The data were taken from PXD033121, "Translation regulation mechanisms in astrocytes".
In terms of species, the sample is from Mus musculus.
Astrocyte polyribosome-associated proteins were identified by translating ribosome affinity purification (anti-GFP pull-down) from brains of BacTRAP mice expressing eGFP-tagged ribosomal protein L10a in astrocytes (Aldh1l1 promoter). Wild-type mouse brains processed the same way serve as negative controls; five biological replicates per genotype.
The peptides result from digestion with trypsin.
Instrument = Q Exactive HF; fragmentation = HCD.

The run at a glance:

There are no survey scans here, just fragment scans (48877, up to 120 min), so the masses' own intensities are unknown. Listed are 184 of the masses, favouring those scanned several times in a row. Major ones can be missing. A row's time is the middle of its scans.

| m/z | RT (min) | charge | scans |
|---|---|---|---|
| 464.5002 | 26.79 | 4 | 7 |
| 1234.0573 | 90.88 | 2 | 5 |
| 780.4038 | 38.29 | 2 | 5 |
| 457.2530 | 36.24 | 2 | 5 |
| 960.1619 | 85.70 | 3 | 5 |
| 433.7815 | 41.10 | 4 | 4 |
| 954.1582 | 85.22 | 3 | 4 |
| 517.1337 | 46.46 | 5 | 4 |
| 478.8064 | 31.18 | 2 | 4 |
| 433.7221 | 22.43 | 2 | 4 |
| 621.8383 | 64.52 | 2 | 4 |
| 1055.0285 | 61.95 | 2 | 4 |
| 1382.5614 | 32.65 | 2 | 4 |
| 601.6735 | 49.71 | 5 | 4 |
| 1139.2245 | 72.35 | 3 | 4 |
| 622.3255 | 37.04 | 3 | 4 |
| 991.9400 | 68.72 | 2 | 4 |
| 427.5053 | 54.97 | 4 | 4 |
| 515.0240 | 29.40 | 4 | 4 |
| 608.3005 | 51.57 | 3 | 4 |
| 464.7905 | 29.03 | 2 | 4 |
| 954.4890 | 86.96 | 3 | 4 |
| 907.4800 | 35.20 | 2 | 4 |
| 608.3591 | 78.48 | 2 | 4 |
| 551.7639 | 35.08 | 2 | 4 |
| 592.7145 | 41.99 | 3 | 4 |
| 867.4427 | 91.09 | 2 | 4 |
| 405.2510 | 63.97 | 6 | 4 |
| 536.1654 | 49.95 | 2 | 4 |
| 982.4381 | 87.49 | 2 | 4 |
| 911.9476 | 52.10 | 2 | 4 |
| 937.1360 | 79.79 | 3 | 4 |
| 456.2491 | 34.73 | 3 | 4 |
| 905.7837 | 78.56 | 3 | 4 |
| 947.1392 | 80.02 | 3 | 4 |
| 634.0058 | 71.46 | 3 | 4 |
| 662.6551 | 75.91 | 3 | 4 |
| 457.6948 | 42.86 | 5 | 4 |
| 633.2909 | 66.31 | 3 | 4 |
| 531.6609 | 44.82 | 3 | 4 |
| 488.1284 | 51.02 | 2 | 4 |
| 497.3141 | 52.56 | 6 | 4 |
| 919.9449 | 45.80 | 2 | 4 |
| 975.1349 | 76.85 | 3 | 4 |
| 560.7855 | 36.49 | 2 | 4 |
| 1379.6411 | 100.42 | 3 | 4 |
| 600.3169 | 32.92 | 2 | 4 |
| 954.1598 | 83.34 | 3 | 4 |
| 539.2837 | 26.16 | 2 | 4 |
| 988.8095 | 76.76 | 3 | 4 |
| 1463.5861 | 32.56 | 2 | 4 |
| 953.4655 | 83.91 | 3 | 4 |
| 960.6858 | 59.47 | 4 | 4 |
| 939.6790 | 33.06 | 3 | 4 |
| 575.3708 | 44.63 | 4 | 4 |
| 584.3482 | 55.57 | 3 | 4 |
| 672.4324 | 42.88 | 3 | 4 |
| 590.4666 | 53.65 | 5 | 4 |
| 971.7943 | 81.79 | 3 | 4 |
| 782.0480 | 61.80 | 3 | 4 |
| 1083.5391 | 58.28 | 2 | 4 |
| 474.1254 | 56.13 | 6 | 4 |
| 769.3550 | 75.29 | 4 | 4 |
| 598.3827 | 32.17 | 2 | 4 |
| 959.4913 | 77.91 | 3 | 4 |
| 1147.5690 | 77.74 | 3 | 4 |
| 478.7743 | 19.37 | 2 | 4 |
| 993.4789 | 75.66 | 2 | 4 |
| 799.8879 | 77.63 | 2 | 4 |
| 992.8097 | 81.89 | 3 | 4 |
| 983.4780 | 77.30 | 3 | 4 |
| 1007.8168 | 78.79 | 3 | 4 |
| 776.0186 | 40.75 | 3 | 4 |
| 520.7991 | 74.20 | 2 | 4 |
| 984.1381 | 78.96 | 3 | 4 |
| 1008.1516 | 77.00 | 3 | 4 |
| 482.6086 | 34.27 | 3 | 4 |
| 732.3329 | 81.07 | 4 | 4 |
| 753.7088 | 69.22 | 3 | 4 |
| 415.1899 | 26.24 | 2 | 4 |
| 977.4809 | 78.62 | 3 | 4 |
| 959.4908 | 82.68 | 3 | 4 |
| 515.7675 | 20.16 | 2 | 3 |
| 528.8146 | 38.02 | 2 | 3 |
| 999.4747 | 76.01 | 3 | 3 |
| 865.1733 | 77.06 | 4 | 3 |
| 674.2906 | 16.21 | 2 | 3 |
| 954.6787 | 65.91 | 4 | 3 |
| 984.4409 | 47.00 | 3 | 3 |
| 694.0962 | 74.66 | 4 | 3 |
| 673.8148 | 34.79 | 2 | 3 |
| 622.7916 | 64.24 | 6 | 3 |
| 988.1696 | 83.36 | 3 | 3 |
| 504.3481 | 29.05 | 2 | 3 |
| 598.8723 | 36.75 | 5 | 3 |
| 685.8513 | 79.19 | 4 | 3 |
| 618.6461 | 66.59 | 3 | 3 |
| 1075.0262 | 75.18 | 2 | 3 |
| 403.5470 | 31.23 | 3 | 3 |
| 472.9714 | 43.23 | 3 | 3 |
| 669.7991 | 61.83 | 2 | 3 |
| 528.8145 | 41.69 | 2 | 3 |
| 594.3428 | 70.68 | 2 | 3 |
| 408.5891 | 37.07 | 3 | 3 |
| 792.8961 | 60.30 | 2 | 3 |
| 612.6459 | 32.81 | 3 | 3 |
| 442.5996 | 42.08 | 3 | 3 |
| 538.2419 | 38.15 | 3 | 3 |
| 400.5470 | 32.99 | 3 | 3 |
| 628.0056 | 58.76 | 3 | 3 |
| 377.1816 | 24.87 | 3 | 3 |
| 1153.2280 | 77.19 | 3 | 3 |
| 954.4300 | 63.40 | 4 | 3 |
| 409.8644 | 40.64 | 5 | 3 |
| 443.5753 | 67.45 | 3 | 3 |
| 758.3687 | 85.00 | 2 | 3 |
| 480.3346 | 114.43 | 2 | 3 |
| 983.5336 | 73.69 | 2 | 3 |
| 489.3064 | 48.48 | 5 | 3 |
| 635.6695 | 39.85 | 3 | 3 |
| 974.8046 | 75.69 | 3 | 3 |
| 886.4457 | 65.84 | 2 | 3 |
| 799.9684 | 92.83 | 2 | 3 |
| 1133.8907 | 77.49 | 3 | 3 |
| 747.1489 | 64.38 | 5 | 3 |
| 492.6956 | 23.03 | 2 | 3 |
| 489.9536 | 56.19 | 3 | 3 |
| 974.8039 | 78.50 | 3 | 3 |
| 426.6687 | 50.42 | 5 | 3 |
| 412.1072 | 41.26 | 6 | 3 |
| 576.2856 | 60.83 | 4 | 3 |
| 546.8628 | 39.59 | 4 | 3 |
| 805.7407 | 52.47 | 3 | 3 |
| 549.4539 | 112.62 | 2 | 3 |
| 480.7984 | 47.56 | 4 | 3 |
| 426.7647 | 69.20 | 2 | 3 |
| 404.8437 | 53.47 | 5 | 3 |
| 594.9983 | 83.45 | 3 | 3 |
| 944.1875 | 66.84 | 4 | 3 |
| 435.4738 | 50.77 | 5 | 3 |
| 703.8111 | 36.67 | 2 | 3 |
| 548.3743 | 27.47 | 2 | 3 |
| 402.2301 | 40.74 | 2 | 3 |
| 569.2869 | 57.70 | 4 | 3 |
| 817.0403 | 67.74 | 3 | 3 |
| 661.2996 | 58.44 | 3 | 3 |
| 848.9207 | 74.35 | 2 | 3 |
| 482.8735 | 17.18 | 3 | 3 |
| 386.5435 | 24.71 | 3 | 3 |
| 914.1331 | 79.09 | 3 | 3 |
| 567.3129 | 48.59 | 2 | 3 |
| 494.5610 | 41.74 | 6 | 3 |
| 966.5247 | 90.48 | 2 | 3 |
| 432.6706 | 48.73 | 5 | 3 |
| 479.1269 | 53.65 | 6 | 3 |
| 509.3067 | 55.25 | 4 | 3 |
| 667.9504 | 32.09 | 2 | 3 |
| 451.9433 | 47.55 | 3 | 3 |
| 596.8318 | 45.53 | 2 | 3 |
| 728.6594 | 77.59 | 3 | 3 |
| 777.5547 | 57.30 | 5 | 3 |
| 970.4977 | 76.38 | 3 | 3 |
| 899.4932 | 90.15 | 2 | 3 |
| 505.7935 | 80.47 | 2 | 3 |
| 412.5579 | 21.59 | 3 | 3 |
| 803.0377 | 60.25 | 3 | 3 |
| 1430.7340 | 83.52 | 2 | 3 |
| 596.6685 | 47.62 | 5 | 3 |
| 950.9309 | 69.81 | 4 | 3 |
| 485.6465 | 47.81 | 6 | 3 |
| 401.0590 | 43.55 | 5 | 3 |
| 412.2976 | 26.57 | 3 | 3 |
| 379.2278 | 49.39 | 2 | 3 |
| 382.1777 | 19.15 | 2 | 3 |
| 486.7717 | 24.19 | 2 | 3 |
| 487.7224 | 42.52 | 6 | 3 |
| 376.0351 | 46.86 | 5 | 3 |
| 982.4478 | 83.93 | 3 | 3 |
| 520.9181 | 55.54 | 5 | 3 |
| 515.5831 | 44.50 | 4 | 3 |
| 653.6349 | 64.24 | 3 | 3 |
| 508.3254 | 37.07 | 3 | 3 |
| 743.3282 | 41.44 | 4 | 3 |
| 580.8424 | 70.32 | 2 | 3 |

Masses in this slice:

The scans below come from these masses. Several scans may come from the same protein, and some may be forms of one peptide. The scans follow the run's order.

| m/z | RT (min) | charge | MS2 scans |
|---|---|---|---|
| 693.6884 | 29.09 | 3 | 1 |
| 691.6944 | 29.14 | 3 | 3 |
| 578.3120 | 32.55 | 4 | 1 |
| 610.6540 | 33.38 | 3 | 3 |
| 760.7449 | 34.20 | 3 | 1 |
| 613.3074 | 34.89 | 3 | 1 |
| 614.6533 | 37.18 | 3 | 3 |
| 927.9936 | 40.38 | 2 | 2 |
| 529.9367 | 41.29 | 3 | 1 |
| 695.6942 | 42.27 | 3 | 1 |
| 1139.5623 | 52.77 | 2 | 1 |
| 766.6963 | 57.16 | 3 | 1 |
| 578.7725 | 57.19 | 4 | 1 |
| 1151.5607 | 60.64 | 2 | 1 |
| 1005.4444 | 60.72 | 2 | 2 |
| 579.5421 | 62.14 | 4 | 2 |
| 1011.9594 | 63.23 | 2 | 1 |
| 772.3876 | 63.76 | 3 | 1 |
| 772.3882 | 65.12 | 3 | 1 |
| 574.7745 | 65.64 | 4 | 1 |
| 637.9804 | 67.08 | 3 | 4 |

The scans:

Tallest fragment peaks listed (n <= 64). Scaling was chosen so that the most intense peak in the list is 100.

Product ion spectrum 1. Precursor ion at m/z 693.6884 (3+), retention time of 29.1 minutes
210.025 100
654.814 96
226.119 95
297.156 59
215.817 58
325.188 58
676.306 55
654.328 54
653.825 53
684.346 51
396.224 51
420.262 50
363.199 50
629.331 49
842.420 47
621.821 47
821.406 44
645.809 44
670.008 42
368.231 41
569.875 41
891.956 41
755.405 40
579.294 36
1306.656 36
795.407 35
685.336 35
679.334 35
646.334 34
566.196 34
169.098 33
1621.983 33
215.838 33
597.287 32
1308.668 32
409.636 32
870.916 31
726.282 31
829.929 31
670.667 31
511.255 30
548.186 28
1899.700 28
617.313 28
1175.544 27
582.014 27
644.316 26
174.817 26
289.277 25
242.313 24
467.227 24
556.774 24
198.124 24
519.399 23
Peptide call: APQVYTIPPPKEQM(+15.99)AKDK + a sodium ion in place of a proton (+21.982 Da) (site open), tentative
From: Ig gamma-1 chain C region secreted form (Ighg1, P01868), if the peptide is right
Peak assignments:
169.10	b2
297.16	b3
368.23	a4
396.22	b4
556.77	y9²⁺
653.83	y11²⁺
654.33	y11²⁺ isotope
670.01	y17³⁺
755.41	b7-H2O
842.42	y14²⁺
891.96	y15²⁺
1306.66	y11

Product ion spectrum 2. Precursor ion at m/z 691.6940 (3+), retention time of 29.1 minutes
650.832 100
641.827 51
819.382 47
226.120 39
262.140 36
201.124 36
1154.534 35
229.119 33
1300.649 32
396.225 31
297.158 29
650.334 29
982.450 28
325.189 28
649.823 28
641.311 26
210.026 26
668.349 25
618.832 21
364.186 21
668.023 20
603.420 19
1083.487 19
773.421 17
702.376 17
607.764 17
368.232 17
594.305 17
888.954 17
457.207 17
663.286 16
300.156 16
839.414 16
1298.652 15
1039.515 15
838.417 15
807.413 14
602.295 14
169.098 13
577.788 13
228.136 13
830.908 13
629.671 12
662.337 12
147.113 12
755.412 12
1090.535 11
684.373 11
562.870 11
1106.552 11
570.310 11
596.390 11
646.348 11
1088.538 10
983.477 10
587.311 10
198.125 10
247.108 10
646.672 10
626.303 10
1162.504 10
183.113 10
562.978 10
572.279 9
Peptide call: APQVYTIPPP(+15.99)KEQM(+15.99)AKDK, speculative
From: Ig gamma-1 chain C region secreted form (Ighg1, P01868), if the peptide is right
Peak assignments:
147.11	y1
169.10	b2
262.14	y2
297.16	b3
325.19	internal PQV
364.19	internal VYT
368.23	a4
396.23	b4
570.31	y10-CH4SO²⁺
602.30	y10²⁺
618.83	y11-CH4SO²⁺
641.83	y11-H2O²⁺
650.83	y11²⁺
755.41	b7-H2O
773.42	b7
830.91	y14-NH3²⁺
839.41	y14²⁺
888.95	y15²⁺
1088.54	y9-H2O
1106.55	y9
1300.65	y11

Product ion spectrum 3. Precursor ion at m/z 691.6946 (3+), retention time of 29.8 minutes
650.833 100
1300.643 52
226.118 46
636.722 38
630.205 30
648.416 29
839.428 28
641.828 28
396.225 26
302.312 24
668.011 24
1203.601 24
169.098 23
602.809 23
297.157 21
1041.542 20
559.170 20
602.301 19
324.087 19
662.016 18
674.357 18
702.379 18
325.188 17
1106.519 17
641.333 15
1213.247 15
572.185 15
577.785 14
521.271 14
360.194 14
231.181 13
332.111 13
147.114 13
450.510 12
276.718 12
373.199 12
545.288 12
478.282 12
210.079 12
Peptide call: APQVYTIPP(+15.99)PKEQM(+15.99)AKDK, speculative; else APQVYTIPPP(+15.99)KEQM(+15.99)AKDK, speculative
From: Ig gamma-1 chain C region secreted form (Ighg1, P01868), if the peptide is right
Peak assignments, taking the likeliest candidate:
147.11	y1
169.10	b2
297.16	b3
325.19	internal PQV
396.23	b4
602.30	y10²⁺
641.83	y11-H2O²⁺
650.83	y11²⁺
702.38	internal PQVYTI
839.43	y14²⁺
1203.60	y10
1300.64	y11

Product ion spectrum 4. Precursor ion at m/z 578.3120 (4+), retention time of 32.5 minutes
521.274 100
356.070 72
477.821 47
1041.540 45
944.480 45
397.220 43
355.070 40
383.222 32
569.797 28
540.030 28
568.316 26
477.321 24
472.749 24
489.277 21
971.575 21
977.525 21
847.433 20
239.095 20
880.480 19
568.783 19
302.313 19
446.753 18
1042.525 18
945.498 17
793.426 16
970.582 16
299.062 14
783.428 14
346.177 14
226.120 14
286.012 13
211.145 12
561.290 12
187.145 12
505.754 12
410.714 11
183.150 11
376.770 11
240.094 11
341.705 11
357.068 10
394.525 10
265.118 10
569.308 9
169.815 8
Peptide call: GRPK(+58.01)APQVYTIPPPKEQM(+15.99)AK, speculative
From: Ig gamma-1 chain C region secreted form (Ighg1, P01868), if the peptide is right
Peak assignments:
397.22	b7²⁺
446.75	b8²⁺
472.75	y8²⁺
489.28	y9-CH4SO²⁺
521.27	y9²⁺
568.32	b5
569.31	y10-NH3²⁺
569.80	b10-H2O²⁺
793.43	b7
847.43	y7
944.48	y8
1041.54	y9

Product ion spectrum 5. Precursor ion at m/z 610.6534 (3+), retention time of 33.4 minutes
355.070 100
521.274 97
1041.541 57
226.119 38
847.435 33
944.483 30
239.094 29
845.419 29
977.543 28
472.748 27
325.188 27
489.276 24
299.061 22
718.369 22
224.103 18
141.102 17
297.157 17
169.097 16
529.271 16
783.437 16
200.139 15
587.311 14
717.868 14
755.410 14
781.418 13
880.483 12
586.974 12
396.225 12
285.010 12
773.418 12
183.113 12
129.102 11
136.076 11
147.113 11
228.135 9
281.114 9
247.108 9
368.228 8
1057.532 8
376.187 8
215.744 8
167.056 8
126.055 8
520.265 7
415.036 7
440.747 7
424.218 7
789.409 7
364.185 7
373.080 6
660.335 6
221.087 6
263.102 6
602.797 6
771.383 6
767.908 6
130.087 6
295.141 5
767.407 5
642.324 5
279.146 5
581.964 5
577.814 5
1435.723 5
Peptide call: APQVYTIP(+15.99)PPKEQM(+15.99)AK, fair
From: Ig gamma-1 chain C region secreted form (Ighg1, P01868), if the peptide is right
Peak assignments:
129.10	y1-H2O
130.09	y1-NH3
136.08	Y immonium
141.10	a2
147.11	y1
169.10	b2
200.14	y2-H2O
279.15	b3-H2O
297.16	b3
325.19	internal PQV
364.19	internal VYT
368.23	a4
396.23	b4
424.22	y7²⁺
440.75	y8-CH4SO²⁺
472.75	y8²⁺
520.27	y9-H2O²⁺
529.27	y9²⁺
586.97	y15³⁺
587.31	y15³⁺ isotope
642.32	b6-H2O
660.34	b6
717.87	y12²⁺
718.37	y12²⁺ isotope
755.41	b7-H2O
767.41	y13²⁺
767.91	y13²⁺ isotope
773.42	b7
783.44	y7-CH4SO
847.44	y7
880.48	y8-CH4SO
944.48	y8
1057.53	y9

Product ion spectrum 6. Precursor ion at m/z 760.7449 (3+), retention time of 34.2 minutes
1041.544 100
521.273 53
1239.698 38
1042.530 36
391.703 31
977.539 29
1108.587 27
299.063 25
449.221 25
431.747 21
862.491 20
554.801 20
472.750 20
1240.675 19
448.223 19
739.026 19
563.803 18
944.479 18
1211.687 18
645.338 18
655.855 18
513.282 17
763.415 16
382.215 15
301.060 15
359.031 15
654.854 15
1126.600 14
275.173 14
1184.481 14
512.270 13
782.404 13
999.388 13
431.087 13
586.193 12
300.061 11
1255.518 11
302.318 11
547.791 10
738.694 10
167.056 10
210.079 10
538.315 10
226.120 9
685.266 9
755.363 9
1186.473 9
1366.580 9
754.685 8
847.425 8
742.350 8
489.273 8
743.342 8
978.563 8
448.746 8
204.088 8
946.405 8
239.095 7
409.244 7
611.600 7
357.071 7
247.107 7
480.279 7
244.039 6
Peptide call: (+27.99)-GRPKAPQVYTIPPPKEQM(+15.99)AK, speculative; else GRPK(+27.99)APQVYTIPPPKEQM(+15.99)AK, speculative
From: Ig gamma-1 chain C region secreted form (Ighg1, P01868), if the peptide is right
Peak assignments, taking the likeliest candidate:
226.12	internal PQ
382.22	b7²⁺
409.24	internal TIPP
431.75	b8²⁺
472.75	y8²⁺
489.27	y9-CH4SO²⁺
512.27	y9-H2O²⁺
513.28	b9²⁺
521.27	y9²⁺
538.32	b5
554.80	b10-H2O²⁺
563.80	b10²⁺
763.42	b7
847.43	y7
862.49	b8
944.48	y8
977.54	y9-CH4SO
1041.54	y9
1108.59	b10-H2O
1126.60	b10
1211.69	a11
1239.70	b11

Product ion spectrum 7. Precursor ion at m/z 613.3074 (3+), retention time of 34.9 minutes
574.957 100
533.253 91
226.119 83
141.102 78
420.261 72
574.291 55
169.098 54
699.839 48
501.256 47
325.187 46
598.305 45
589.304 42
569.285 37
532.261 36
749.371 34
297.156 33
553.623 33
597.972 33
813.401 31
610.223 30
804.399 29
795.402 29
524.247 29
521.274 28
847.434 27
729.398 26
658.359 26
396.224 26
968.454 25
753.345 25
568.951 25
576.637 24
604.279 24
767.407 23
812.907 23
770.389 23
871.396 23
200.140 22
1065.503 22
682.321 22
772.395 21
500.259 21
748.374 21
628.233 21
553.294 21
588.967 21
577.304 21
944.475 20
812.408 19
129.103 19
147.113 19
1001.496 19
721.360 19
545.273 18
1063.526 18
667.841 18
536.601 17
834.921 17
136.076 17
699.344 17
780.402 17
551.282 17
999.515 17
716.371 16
Peptide call: APQVYTIPPPKEQM(+15.99)AK with an aluminium ion in place of three protons (+23.958 Da) (unlocalised), tentative
From: Ig gamma-1 chain C region secreted form (Ighg1, P01868), if the peptide is right
Peak assignments:
129.10	y1-H2O
136.08	Y immonium
141.10	a2
147.11	y1
169.10	b2
200.14	y2-H2O
297.16	b3
325.19	internal PQV
396.22	b4
420.26	internal PPPK
501.26	y9-CH4SO²⁺
524.25	y9-H2O²⁺
533.25	y9²⁺
589.30	internal PQVYT
628.23	y5-H2O
871.40	y7
968.45	y8
1001.50	y9-CH4SO
1065.50	y9

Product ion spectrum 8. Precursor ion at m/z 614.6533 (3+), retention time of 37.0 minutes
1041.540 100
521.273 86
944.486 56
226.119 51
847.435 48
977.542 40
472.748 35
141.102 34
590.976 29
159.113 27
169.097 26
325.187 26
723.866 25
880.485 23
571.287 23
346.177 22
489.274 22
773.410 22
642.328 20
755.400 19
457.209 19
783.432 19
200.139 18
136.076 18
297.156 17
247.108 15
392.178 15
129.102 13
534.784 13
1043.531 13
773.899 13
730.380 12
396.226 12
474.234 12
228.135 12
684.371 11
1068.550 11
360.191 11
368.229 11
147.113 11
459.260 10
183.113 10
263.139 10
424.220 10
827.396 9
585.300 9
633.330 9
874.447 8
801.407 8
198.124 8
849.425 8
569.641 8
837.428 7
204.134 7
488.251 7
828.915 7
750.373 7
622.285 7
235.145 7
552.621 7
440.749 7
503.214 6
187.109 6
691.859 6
Peptide call: APQVYT(+27.99)IPPPKEQM(+15.99)AK, good
From: Ig gamma-1 chain C region secreted form (Ighg1, P01868)
Peak assignments:
129.10	y1-H2O
136.08	Y immonium
141.10	a2
147.11	y1
169.10	b2
198.12	internal PQ-CO
200.14	y2-H2O
226.12	internal PQ
228.14	internal QV
235.15	internal VY-CO
263.14	internal VY
297.16	b3
325.19	internal PQV
368.23	a4
396.23	b4
424.22	y7²⁺
440.75	y8-CH4SO²⁺
472.75	y8²⁺
488.25	internal PQVY
489.27	y9-CH4SO²⁺
521.27	y9²⁺
590.98	y15³⁺
622.29	y5
633.33	y11-H2O²⁺
642.33	y11²⁺
723.87	y12²⁺
730.38	b13-H2O²⁺
750.37	y6
773.41	y13²⁺
783.43	y7-CH4SO
801.41	b7
828.92	y14-NH3²⁺
837.43	y14²⁺
847.44	y7
880.49	y8-CH4SO
944.49	y8
977.54	y9-CH4SO
1041.54	y9

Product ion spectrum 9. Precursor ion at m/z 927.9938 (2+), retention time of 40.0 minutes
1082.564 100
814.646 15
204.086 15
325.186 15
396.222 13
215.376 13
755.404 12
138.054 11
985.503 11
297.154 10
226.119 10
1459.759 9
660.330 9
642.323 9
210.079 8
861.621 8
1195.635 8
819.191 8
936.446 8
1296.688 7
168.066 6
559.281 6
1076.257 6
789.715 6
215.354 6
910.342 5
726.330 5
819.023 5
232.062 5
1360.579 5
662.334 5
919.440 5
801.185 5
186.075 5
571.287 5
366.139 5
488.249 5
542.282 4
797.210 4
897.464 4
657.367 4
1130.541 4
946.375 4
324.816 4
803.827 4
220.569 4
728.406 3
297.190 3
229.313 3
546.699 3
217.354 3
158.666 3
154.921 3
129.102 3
Peptide call: APQVYTIPPPKEQM(+57.02)AK, speculative; else APQVYTIPPPKE(+57.02)QMAK, speculative; else APQVYTIPPPK(+57.02)EQMAK, speculative
From: Ig gamma-1 chain C region secreted form (Ighg1, P01868), if the peptide is right
Peak assignments, taking the likeliest candidate:
129.10	y1-H2O
226.12	internal PQ
297.15	b3
325.19	internal PQV
396.22	b4
488.25	internal PQVY
559.28	b5
642.32	b6-H2O
660.33	b6
755.40	b7-H2O
985.50	y8
1082.56	y9
1195.64	y10
1296.69	y11
1459.76	y12

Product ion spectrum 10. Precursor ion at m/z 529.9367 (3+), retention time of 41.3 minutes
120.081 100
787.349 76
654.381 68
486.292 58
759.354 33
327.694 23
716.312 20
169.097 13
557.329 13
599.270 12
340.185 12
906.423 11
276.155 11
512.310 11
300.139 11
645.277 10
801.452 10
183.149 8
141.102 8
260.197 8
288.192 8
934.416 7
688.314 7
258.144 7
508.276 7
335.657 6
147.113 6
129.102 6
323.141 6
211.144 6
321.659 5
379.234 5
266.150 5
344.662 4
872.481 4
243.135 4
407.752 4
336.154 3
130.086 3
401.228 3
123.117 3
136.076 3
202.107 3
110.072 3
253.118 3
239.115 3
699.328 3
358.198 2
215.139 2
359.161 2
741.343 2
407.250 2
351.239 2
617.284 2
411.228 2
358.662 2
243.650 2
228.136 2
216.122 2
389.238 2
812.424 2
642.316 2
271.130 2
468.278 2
Peptide call: C(+57.02)RVNS(+27.99)AAFPAPIEK, tentative; else (+27.99)-C(+57.02)RVNSAAFPAPIEK, speculative
From: Ig gamma-1 chain C region secreted form (Ighg1, P01868)
Peak assignments, taking the likeliest candidate:
120.08	F immonium
129.10	y1-H2O
130.09	y1-NH3
141.10	internal PA-CO
147.11	y1
169.10	internal PA
183.15	internal PI-CO
211.14	internal PI
215.14	internal IE-CO
243.14	internal IE
243.65	y4²⁺
258.14	y2-H2O
266.15	internal PAP
276.16	y2
323.14	b5²⁺
327.69	y6²⁺
340.19	internal PIE
358.66	b6²⁺
379.23	internal PAPI
389.24	y3
401.23	y7²⁺
468.28	y4-H2O
486.29	y4
508.28	internal PAPIE
557.33	y5
617.28	a5
645.28	b5
654.38	y6
688.31	a6
716.31	b6
759.35	a7
787.35	b7
801.45	y7
872.48	y8
906.42	a8
934.42	b8

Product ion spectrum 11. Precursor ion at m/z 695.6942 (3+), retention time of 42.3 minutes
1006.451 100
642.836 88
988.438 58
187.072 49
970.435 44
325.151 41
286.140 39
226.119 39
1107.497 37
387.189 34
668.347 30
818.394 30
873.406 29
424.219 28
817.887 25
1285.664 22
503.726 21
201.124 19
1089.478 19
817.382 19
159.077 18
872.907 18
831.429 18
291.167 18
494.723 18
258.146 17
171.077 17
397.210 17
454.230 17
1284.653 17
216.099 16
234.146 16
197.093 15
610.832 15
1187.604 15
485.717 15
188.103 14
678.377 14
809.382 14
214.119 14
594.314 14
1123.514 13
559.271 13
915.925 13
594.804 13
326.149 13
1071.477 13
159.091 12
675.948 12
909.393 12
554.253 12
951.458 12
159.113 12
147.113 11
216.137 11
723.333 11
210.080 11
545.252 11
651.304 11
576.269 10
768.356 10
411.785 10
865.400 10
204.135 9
Peptide call: (+27.99)-APQVYTIPPPKEQM(+15.99)AKDK, speculative
From: Ig gamma-1 chain C region secreted form (Ighg1, P01868), if the peptide is right
Peak assignments:
147.11	y1
197.09	b2
325.15	b3
424.22	b4
594.31	y10²⁺
610.83	b11²⁺
642.84	y11²⁺
831.43	y14²⁺
865.40	y7
1187.60	y10
1284.65	y11
1285.66	y11 isotope

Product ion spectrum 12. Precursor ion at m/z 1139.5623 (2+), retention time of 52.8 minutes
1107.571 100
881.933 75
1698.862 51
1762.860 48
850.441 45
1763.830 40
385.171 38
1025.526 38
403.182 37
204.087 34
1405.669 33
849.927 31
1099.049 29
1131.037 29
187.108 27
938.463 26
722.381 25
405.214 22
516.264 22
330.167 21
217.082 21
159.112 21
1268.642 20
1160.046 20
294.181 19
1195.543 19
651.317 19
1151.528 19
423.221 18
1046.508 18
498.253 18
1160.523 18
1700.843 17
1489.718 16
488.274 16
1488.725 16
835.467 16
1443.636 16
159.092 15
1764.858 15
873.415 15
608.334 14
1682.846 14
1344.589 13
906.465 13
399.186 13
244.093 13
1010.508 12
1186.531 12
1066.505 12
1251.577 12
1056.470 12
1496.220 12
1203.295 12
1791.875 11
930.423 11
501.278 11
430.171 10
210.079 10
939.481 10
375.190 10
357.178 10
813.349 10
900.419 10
Peptide call: SVSELPIM(+15.99)HQDW(+3.99)LNGKEFK, good
From: Ig gamma-1 chain C region secreted form (Ighg1, P01868)
Peak assignments:
159.09	W immonium
159.11	a2
187.11	b2
217.08	internal SE
244.09	internal QD
294.18	y2
330.17	internal SEL
385.17	b4-H2O
403.18	b4
405.21	y3-H2O
423.22	y3
498.25	b5-H2O
516.26	b5
608.33	y5
722.38	y6
835.47	y7
849.93	y14-CH4SO²⁺
873.42	y14-NH3²⁺
881.93	y14²⁺
938.46	y15²⁺
1010.51	b9
1025.53	y8
1046.51	y17²⁺
1066.51	b18²⁺
1131.04	parent-NH3²⁺
1251.58	y10-NH3
1268.64	y10
1405.67	y11
1443.64	b12
1488.73	y12-CH4SO
1489.72	y12-CH4SO isotope
1698.86	y14-CH4SO
1762.86	y14

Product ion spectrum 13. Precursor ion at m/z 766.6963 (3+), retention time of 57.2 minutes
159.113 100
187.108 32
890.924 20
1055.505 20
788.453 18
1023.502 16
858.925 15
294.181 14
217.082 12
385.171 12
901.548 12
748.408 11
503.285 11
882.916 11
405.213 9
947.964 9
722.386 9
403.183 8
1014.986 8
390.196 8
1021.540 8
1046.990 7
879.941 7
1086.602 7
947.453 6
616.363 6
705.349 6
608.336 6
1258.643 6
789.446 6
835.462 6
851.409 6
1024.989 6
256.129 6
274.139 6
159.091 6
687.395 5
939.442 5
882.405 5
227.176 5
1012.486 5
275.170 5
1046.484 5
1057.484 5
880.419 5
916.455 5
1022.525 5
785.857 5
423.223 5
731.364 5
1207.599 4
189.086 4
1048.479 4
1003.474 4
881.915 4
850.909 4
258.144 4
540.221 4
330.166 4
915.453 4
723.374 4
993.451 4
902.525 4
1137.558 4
Compared with scan 12, this peptide measures about 19.96 Da heavier. Shared peaks include scan 12's b2, y2, y3, y5, y6 and y7.
Peptide call: SVSELPIM(+15.99)HQDWLNGKEFK with an aluminium ion in place of three protons (+23.958 Da) (unlocalised), fair; else SVSELPIMH(+15.99)QDWLNGKEFK, carrying an aluminium ion in place of three protons (+23.958 Da) at an undetermined site, speculative
From: Ig gamma-1 chain C region secreted form (Ighg1, P01868)
Peak assignments, taking the likeliest candidate:
159.09	W immonium
159.11	a2
187.11	b2
256.13	b3-H2O
274.14	b3
294.18	y2
405.21	y3-H2O
423.22	y3
540.22	b5
608.34	y5
705.35	y6-NH3
722.39	y6
835.46	y7
879.94	y14²⁺
1021.54	y8

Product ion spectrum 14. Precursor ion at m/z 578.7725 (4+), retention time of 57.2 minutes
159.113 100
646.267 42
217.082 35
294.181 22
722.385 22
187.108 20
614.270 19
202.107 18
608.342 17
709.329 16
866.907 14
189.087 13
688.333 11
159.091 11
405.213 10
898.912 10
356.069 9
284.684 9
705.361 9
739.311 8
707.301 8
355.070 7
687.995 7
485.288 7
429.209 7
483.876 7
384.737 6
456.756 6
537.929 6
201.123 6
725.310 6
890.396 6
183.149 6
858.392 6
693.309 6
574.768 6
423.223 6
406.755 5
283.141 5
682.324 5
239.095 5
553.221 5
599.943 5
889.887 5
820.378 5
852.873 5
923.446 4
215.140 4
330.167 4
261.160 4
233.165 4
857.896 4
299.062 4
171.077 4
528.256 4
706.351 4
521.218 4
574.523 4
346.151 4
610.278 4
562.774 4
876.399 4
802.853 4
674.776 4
Peptide call: SVSELPIM(+15.99)HQDWLNGKEFK + a calcium ion in place of two protons (+37.947 Da) (site open), speculative
From: Ig gamma-1 chain C region secreted form (Ighg1, P01868), if the peptide is right
Peak assignments:
159.09	W immonium
159.11	a2
187.11	b2
189.09	internal SE-CO
217.08	internal SE
294.18	y2
330.17	internal SEL
405.21	y3-H2O
423.22	y3
429.21	internal NGKE
562.77	parent-CH4SO⁴⁺
574.52	parent-NH3⁴⁺
608.34	y5
646.27	b11²⁺
705.36	y6-NH3
709.33	y17³⁺
722.39	y6
739.31	b12²⁺
852.87	b14²⁺
866.91	y14-CH4SO²⁺
890.40	y14-NH3²⁺
898.91	y14²⁺

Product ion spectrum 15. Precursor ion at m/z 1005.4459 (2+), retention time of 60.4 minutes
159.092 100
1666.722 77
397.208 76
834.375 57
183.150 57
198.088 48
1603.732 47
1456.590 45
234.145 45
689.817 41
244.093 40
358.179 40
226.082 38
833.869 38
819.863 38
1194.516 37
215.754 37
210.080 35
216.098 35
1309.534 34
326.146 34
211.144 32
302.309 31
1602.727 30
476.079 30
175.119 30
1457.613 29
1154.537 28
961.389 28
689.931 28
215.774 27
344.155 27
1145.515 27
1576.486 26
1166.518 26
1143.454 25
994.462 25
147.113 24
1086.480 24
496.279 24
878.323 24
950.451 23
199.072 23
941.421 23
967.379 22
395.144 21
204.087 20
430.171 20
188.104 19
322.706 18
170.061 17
Peptide call: NTQPIM(+15.99)DT(+27.99)DGSYFVYSK, fair; else NTQPIM(+15.99)DTDGS(+27.99)YFVYSK, speculative
From: Ig gamma-1 chain C region secreted form (Ighg1, P01868) (or a close relative)
Peak assignments, taking the likeliest candidate:
147.11	y1
188.10	a2
198.09	b2-H2O
199.07	b2-NH3
216.10	b2
234.15	y2
326.15	b3-H2O
344.16	b3
358.18	internal PIM(+15.99)
397.21	y3
496.28	y4
833.87	y14²⁺
834.38	y14²⁺ isotope
950.45	y8
1194.52	y10
1456.59	y12
1602.73	y14-CH4SO
1603.73	y14-CH4SO isotope
1666.72	y14

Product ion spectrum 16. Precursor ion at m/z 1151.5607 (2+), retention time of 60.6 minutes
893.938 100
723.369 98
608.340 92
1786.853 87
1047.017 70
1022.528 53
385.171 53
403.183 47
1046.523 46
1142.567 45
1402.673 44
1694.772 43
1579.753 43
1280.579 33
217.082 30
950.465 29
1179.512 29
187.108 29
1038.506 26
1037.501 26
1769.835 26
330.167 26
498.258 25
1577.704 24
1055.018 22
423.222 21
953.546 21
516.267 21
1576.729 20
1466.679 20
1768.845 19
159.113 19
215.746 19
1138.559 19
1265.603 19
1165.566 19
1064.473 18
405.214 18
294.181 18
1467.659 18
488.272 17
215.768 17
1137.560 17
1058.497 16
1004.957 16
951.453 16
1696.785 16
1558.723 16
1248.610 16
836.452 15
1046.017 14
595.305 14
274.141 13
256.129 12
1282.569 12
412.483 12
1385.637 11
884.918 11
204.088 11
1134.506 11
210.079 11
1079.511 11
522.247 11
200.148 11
Peptide call: unassigned

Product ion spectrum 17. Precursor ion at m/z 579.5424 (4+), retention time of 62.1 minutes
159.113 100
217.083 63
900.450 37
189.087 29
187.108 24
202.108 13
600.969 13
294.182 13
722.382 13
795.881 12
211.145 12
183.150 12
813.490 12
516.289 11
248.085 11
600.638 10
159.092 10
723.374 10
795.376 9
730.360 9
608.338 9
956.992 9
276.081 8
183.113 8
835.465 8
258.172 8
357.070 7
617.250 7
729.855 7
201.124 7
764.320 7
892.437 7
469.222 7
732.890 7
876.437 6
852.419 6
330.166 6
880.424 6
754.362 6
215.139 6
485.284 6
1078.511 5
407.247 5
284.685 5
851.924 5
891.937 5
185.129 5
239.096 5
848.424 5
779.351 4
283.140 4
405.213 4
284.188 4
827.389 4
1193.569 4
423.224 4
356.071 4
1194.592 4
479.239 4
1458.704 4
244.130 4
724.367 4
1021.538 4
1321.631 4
Compared with scan 12, this peptide measures about 37.03 Da heavier. Shared peaks include that scan's b2, y2, y3, y5, y6 and y7. Moved by the same mass, divided by the ion's charge: that scan's y14²⁺ to 900.45, y15²⁺ to 956.99.
Peptide call: SVSELPIMHQD(+57.02)WLNGKEFK, tentative; else SVSELPIMH(+57.02)QDWLNGKEFK, speculative
From: Ig gamma-1 chain C region secreted form (Ighg1, P01868), if the peptide is right
Peak assignments, taking the likeliest candidate:
159.09	W immonium
159.11	a2
183.15	internal LP-CO
187.11	b2
189.09	internal SE-CO
211.15	internal LP
217.08	internal SE
294.18	y2
330.17	internal SEL
405.21	y3-H2O
423.22	y3
479.24	internal PIMH
600.64	y14³⁺
600.97	y14³⁺ isotope
608.34	y5
722.38	y6
729.86	y11²⁺
730.36	y11²⁺ isotope
779.35	internal PIMHQD(+57.02)
795.38	y12²⁺
795.88	y12²⁺ isotope
835.47	y7
851.92	y13²⁺
852.42	y13²⁺ isotope
891.94	y14-NH3²⁺
892.44	y14-NH3²⁺ isotope
900.45	y14²⁺
956.99	y15²⁺
1021.54	y8
1321.63	y10
1458.70	y11

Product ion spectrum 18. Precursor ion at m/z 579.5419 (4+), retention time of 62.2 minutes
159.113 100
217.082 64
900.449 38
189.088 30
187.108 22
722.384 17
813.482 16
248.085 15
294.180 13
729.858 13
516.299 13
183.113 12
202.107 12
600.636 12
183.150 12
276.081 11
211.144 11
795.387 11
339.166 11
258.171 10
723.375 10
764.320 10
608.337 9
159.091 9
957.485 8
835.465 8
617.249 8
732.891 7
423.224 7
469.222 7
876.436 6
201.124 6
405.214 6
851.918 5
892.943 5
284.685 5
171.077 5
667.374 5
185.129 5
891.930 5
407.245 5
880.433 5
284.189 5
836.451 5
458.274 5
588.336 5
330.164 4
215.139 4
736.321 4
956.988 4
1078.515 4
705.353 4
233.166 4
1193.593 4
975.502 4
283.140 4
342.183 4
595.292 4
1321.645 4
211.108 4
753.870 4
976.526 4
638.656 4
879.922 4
Relative to scan 12, the neutral mass is about 37.03 Da heavier. The peaks in common include scan 12's b2, y2, y3, y5, y6 and y7. Shifted by that mass, divided by the ion's charge: that scan's y14²⁺ to 900.45, y15²⁺ to 956.99.
Peptide call: SVSELPIMHQD(+57.02)WLNGKEFK, fair
From: Ig gamma-1 chain C region secreted form (Ighg1, P01868), if the peptide is right
Peak assignments:
159.09	W immonium
159.11	a2
183.15	internal LP-CO
187.11	b2
189.09	internal SE-CO
211.14	internal LP
217.08	internal SE
294.18	y2
330.16	internal SEL
342.18	internal PIM
405.21	y3-H2O
423.22	y3
600.64	y14³⁺
608.34	y5
705.35	y6-NH3
722.38	y6
729.86	y11²⁺
795.39	y12²⁺
835.47	y7
851.92	y13²⁺
891.93	y14-NH3²⁺
900.45	y14²⁺
956.99	y15²⁺
957.49	y15²⁺ isotope
1193.59	y9
1321.65	y10

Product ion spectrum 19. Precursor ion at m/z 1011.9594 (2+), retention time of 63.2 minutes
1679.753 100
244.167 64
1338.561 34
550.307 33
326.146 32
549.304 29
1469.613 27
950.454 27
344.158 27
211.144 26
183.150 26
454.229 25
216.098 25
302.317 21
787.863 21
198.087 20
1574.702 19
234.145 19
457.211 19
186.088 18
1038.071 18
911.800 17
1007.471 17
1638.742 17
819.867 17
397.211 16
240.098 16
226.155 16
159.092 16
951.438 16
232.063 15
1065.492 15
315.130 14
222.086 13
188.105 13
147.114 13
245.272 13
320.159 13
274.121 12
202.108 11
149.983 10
Peptide call: NTQPIM(+57.02)DTDGSYFVYSK, tentative; else NTQPIMD(+57.02)TDGSYFVYSK, speculative
From: Ig gamma-1 chain C region secreted form (Ighg1, P01868) (or a close relative), if the peptide is right
Peak assignments, taking the likeliest candidate:
147.11	y1
188.11	a2
198.09	b2-H2O
216.10	b2
234.15	y2
326.15	b3-H2O
344.16	b3
397.21	y3
950.45	y8
1065.49	y9
1469.61	y12
1679.75	y14

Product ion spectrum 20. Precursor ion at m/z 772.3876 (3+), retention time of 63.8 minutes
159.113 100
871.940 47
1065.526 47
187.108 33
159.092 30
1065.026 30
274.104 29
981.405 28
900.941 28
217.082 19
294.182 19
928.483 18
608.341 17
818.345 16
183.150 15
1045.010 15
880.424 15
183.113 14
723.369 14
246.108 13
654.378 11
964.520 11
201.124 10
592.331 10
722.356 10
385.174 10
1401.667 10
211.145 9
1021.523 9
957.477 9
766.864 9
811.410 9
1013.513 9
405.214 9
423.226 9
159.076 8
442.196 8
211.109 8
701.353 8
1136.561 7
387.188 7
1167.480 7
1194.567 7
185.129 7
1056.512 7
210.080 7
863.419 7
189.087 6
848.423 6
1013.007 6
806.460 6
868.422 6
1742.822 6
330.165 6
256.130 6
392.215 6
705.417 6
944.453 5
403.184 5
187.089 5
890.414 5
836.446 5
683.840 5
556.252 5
Relative to scan 12, the neutral mass is about 37.03 Da heavier. Recurring here: that scan's b2, y2, y3 and y5. Moved by the same mass, divided by the ion's charge: that scan's y17²⁺ to 1065.03.
Peptide call: SVSE(+57.02)LPIMHQDWLNGKEFK, fair
From: Ig gamma-1 chain C region secreted form (Ighg1, P01868), if the peptide is right
Peak assignments:
159.09	W immonium
159.11	a2
183.15	internal LP-CO
187.11	b2
211.15	internal LP
246.11	internal SE(+57.02)-CO
256.13	b3-H2O
274.10	internal SE(+57.02)
294.18	y2
387.19	internal SE(+57.02)L
405.21	y3-H2O
423.23	y3
442.20	b4-H2O
608.34	y5
701.35	y11²⁺
766.86	y12²⁺
863.42	y14-NH3²⁺
871.94	y14²⁺
928.48	y15²⁺
1013.01	y16-NH3²⁺
1013.51	y16-NH3²⁺ isotope
1021.52	y16²⁺
1056.51	y17-NH3²⁺
1065.03	y17²⁺
1065.53	y17²⁺ isotope
1136.56	y9

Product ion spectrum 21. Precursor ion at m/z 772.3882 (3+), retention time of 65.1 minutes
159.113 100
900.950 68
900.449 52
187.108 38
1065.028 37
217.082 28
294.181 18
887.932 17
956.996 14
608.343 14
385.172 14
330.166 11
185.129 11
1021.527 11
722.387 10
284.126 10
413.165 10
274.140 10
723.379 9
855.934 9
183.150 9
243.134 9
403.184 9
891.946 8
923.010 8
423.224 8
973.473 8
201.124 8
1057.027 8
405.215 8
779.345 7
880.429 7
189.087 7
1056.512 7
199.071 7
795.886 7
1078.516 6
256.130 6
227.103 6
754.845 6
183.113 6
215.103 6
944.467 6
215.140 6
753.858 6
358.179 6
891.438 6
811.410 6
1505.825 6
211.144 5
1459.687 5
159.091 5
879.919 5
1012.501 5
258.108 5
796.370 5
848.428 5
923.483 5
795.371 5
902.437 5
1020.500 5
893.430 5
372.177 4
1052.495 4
Peptide call: SVSELPIM(+57.02)HQDWLNGKEFK, speculative; else SVSELPIMHQD(+57.02)WLNGKEFK, speculative; else SVSELPIMH(+57.02)QDWLNGKEFK, speculative
From: Ig gamma-1 chain C region secreted form (Ighg1, P01868), if the peptide is right
Peak assignments, taking the likeliest candidate:
159.09	W immonium
159.11	a2
183.15	internal LP-CO
187.11	b2
189.09	internal SE-CO
199.07	internal SE-H2O
211.14	internal LP
215.14	internal EL-CO
217.08	internal SE
243.13	internal EL
256.13	b3-H2O
274.14	b3
294.18	y2
330.17	internal SEL
385.17	b4-H2O
403.18	b4
405.22	y3-H2O
423.22	y3
608.34	y5
722.39	y6
795.37	y12²⁺
891.44	y14-H2O²⁺
891.95	y14-NH3²⁺
900.45	y14²⁺
900.95	y14²⁺ isotope
957.00	y15²⁺
1012.50	y16-H2O²⁺
1056.51	y17-NH3²⁺
1065.03	y17²⁺

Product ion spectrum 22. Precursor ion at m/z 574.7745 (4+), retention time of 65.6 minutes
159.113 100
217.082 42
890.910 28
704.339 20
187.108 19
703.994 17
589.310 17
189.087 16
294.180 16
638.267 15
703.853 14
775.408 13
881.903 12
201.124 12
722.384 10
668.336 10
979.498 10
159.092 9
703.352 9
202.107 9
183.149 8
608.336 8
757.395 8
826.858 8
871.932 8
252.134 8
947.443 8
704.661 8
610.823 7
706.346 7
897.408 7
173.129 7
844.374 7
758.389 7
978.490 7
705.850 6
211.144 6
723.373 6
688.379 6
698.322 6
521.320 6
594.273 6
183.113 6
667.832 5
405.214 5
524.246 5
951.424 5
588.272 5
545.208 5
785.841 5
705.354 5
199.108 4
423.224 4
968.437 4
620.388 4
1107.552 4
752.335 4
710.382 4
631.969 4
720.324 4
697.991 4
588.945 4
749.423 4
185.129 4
Against scan 12, the neutral mass is about 17.96 Da heavier. The peaks in common include scan 12's b2, y2, y3, y5 and y6. Moved by the same mass, divided by the ion's charge: that scan's y14²⁺ to 890.91, y15²⁺ to 947.44.
Peptide call: SVSELPIMHQDWLNGKEFK, carrying a calcium ion in place of two protons (+37.947 Da) at an undetermined site, good
From: Ig gamma-1 chain C region secreted form (Ighg1, P01868)
Peak assignments:
159.09	W immonium
159.11	a2
183.15	internal LP-CO
187.11	b2
189.09	internal SE-CO
211.14	internal LP
217.08	internal SE
294.18	y2
405.21	y3-H2O
423.22	y3
594.27	y14³⁺
608.34	y5
631.97	y15³⁺
638.27	b11²⁺
703.99	y17³⁺
705.35	y6-NH3
720.32	y11²⁺
722.38	y6
785.84	y12²⁺
881.90	y14-H2O²⁺
890.91	y14²⁺
947.44	y15²⁺

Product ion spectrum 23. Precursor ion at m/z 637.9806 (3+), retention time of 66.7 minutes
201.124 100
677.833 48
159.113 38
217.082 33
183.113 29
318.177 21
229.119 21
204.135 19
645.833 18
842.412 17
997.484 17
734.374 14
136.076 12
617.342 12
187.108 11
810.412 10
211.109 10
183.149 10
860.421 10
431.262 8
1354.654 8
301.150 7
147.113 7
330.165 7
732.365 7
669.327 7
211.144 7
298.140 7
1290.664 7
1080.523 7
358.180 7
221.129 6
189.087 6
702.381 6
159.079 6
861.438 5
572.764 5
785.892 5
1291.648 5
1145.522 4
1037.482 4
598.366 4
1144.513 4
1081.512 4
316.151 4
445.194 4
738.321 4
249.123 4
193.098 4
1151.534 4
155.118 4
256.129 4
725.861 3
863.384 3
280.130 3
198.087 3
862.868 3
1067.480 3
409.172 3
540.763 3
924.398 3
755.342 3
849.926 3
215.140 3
Peptide call: (+42.01)-SVSELPIM(+15.99)HQDWLNGK, good
From: Ig gamma-1 chain C region secreted form (Ighg1, P01868)
Peak assignments:
147.11	y1
183.15	internal LP-CO
187.11	y2-NH3
189.09	internal SE-CO
201.12	a2
204.14	y2
211.11	b2-H2O
211.14	internal LP
217.08	internal SE
229.12	b2
298.14	b3-H2O
301.15	y3-NH3
316.15	b3
318.18	y3
330.17	internal SEL
358.18	internal PIM(+15.99)
431.26	y4
445.19	b4
540.76	y9-CH4SO²⁺
572.76	y9²⁺
617.34	y5
645.83	y11-CH4SO²⁺
677.83	y11²⁺
702.38	y12-CH4SO²⁺
725.86	y12-NH3²⁺
732.37	y6
734.37	y12²⁺
738.32	internal PIM(+15.99)HQD
810.41	y14-CH4SO²⁺
842.41	y14²⁺
860.42	y7
997.48	y8
1080.52	y9-CH4SO
1144.51	y9
1145.52	y9 isotope
1290.66	y11-CH4SO
1354.65	y11

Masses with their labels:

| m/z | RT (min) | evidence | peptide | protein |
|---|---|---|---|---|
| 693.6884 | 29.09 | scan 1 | APQVYTIPPPKEQM(+15.99)AKDK with a sodium ion in place of a proton (+21.982 Da) (unlocalised) (only a guess) | Ighg1, if the peptide is right |
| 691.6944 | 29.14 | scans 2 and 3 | APQVYTIPPP(+15.99)KEQM(+15.99)AKDK (only a guess) | Ighg1, if the peptide is right |
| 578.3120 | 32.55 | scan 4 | GRPK(+58.01)APQVYTIPPPKEQM(+15.99)AK (only a guess) | Ighg1, if the peptide is right |
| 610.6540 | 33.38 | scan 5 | APQVYTIP(+15.99)PPKEQM(+15.99)AK (uncertain) | Ighg1, if the peptide is right |
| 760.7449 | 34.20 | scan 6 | (+27.99)-GRPKAPQVYTIPPPKEQM(+15.99)AK (only a guess) | Ighg1, if the peptide is right |
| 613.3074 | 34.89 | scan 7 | APQVYTIPPPKEQM(+15.99)AK with an aluminium ion in place of three protons (+23.958 Da); the site is not settled (only a guess) | Ighg1, if the peptide is right |
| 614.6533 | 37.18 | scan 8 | APQVYT(+27.99)IPPPKEQM(+15.99)AK | Ighg1 |
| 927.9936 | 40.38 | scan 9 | APQVYTIPPPKEQM(+57.02)AK (only a guess) | Ighg1, if the peptide is right |
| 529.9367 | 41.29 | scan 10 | C(+57.02)RVNS(+27.99)AAFPAPIEK (site uncertain) | Ighg1 |
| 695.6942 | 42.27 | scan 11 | (+27.99)-APQVYTIPPPKEQM(+15.99)AKDK (only a guess) | Ighg1, if the peptide is right |
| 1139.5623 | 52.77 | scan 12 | SVSELPIM(+15.99)HQDW(+3.99)LNGKEFK | Ighg1 |
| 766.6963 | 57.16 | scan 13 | SVSELPIM(+15.99)HQDWLNGKEFK and an aluminium ion in place of three protons (+23.958 Da), position not fixed by the fragments (site uncertain) | Ighg1 |
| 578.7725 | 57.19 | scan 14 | SVSELPIM(+15.99)HQDWLNGKEFK and a calcium ion in place of two protons (+37.947 Da), position not fixed by the fragments (only a guess) | Ighg1, if the peptide is right |
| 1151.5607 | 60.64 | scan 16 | unassigned | - |
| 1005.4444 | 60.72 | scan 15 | NTQPIM(+15.99)DT(+27.99)DGSYFVYSK (site uncertain) | Ighg1 (or a close relative) |
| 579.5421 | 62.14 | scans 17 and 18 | SVSELPIMHQD(+57.02)WLNGKEFK (uncertain) | Ighg1, if the peptide is right |
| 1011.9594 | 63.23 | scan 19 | NTQPIM(+57.02)DTDGSYFVYSK (only a guess) | Ighg1 (or a close relative), if the peptide is right |
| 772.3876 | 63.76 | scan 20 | SVSE(+57.02)LPIMHQDWLNGKEFK (uncertain) | Ighg1, if the peptide is right |
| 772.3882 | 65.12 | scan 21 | SVSELPIM(+57.02)HQDWLNGKEFK (only a guess) | Ighg1, if the peptide is right |
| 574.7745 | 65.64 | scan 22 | SVSELPIMHQDWLNGKEFK plus a calcium ion in place of two protons (+37.947 Da), site not determined | Ighg1 |
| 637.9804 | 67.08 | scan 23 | (+42.01)-SVSELPIM(+15.99)HQDWLNGK | Ighg1 |

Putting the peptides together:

- Scans 8, 10, 12, 13, 15, 22 and 23: 5 peptides of Ig gamma-1 chain C region secreted form (Ighg1, P01868). These scans cover residues 179-211, 222-237 and 270-286 of its 324 residues. 1 of the peptides could also come from a close relative. Scans 1, 2, 3, 4, 5, 6, 7, 9, 11, 14, 17, 18, 19, 20 and 21 may belong here too.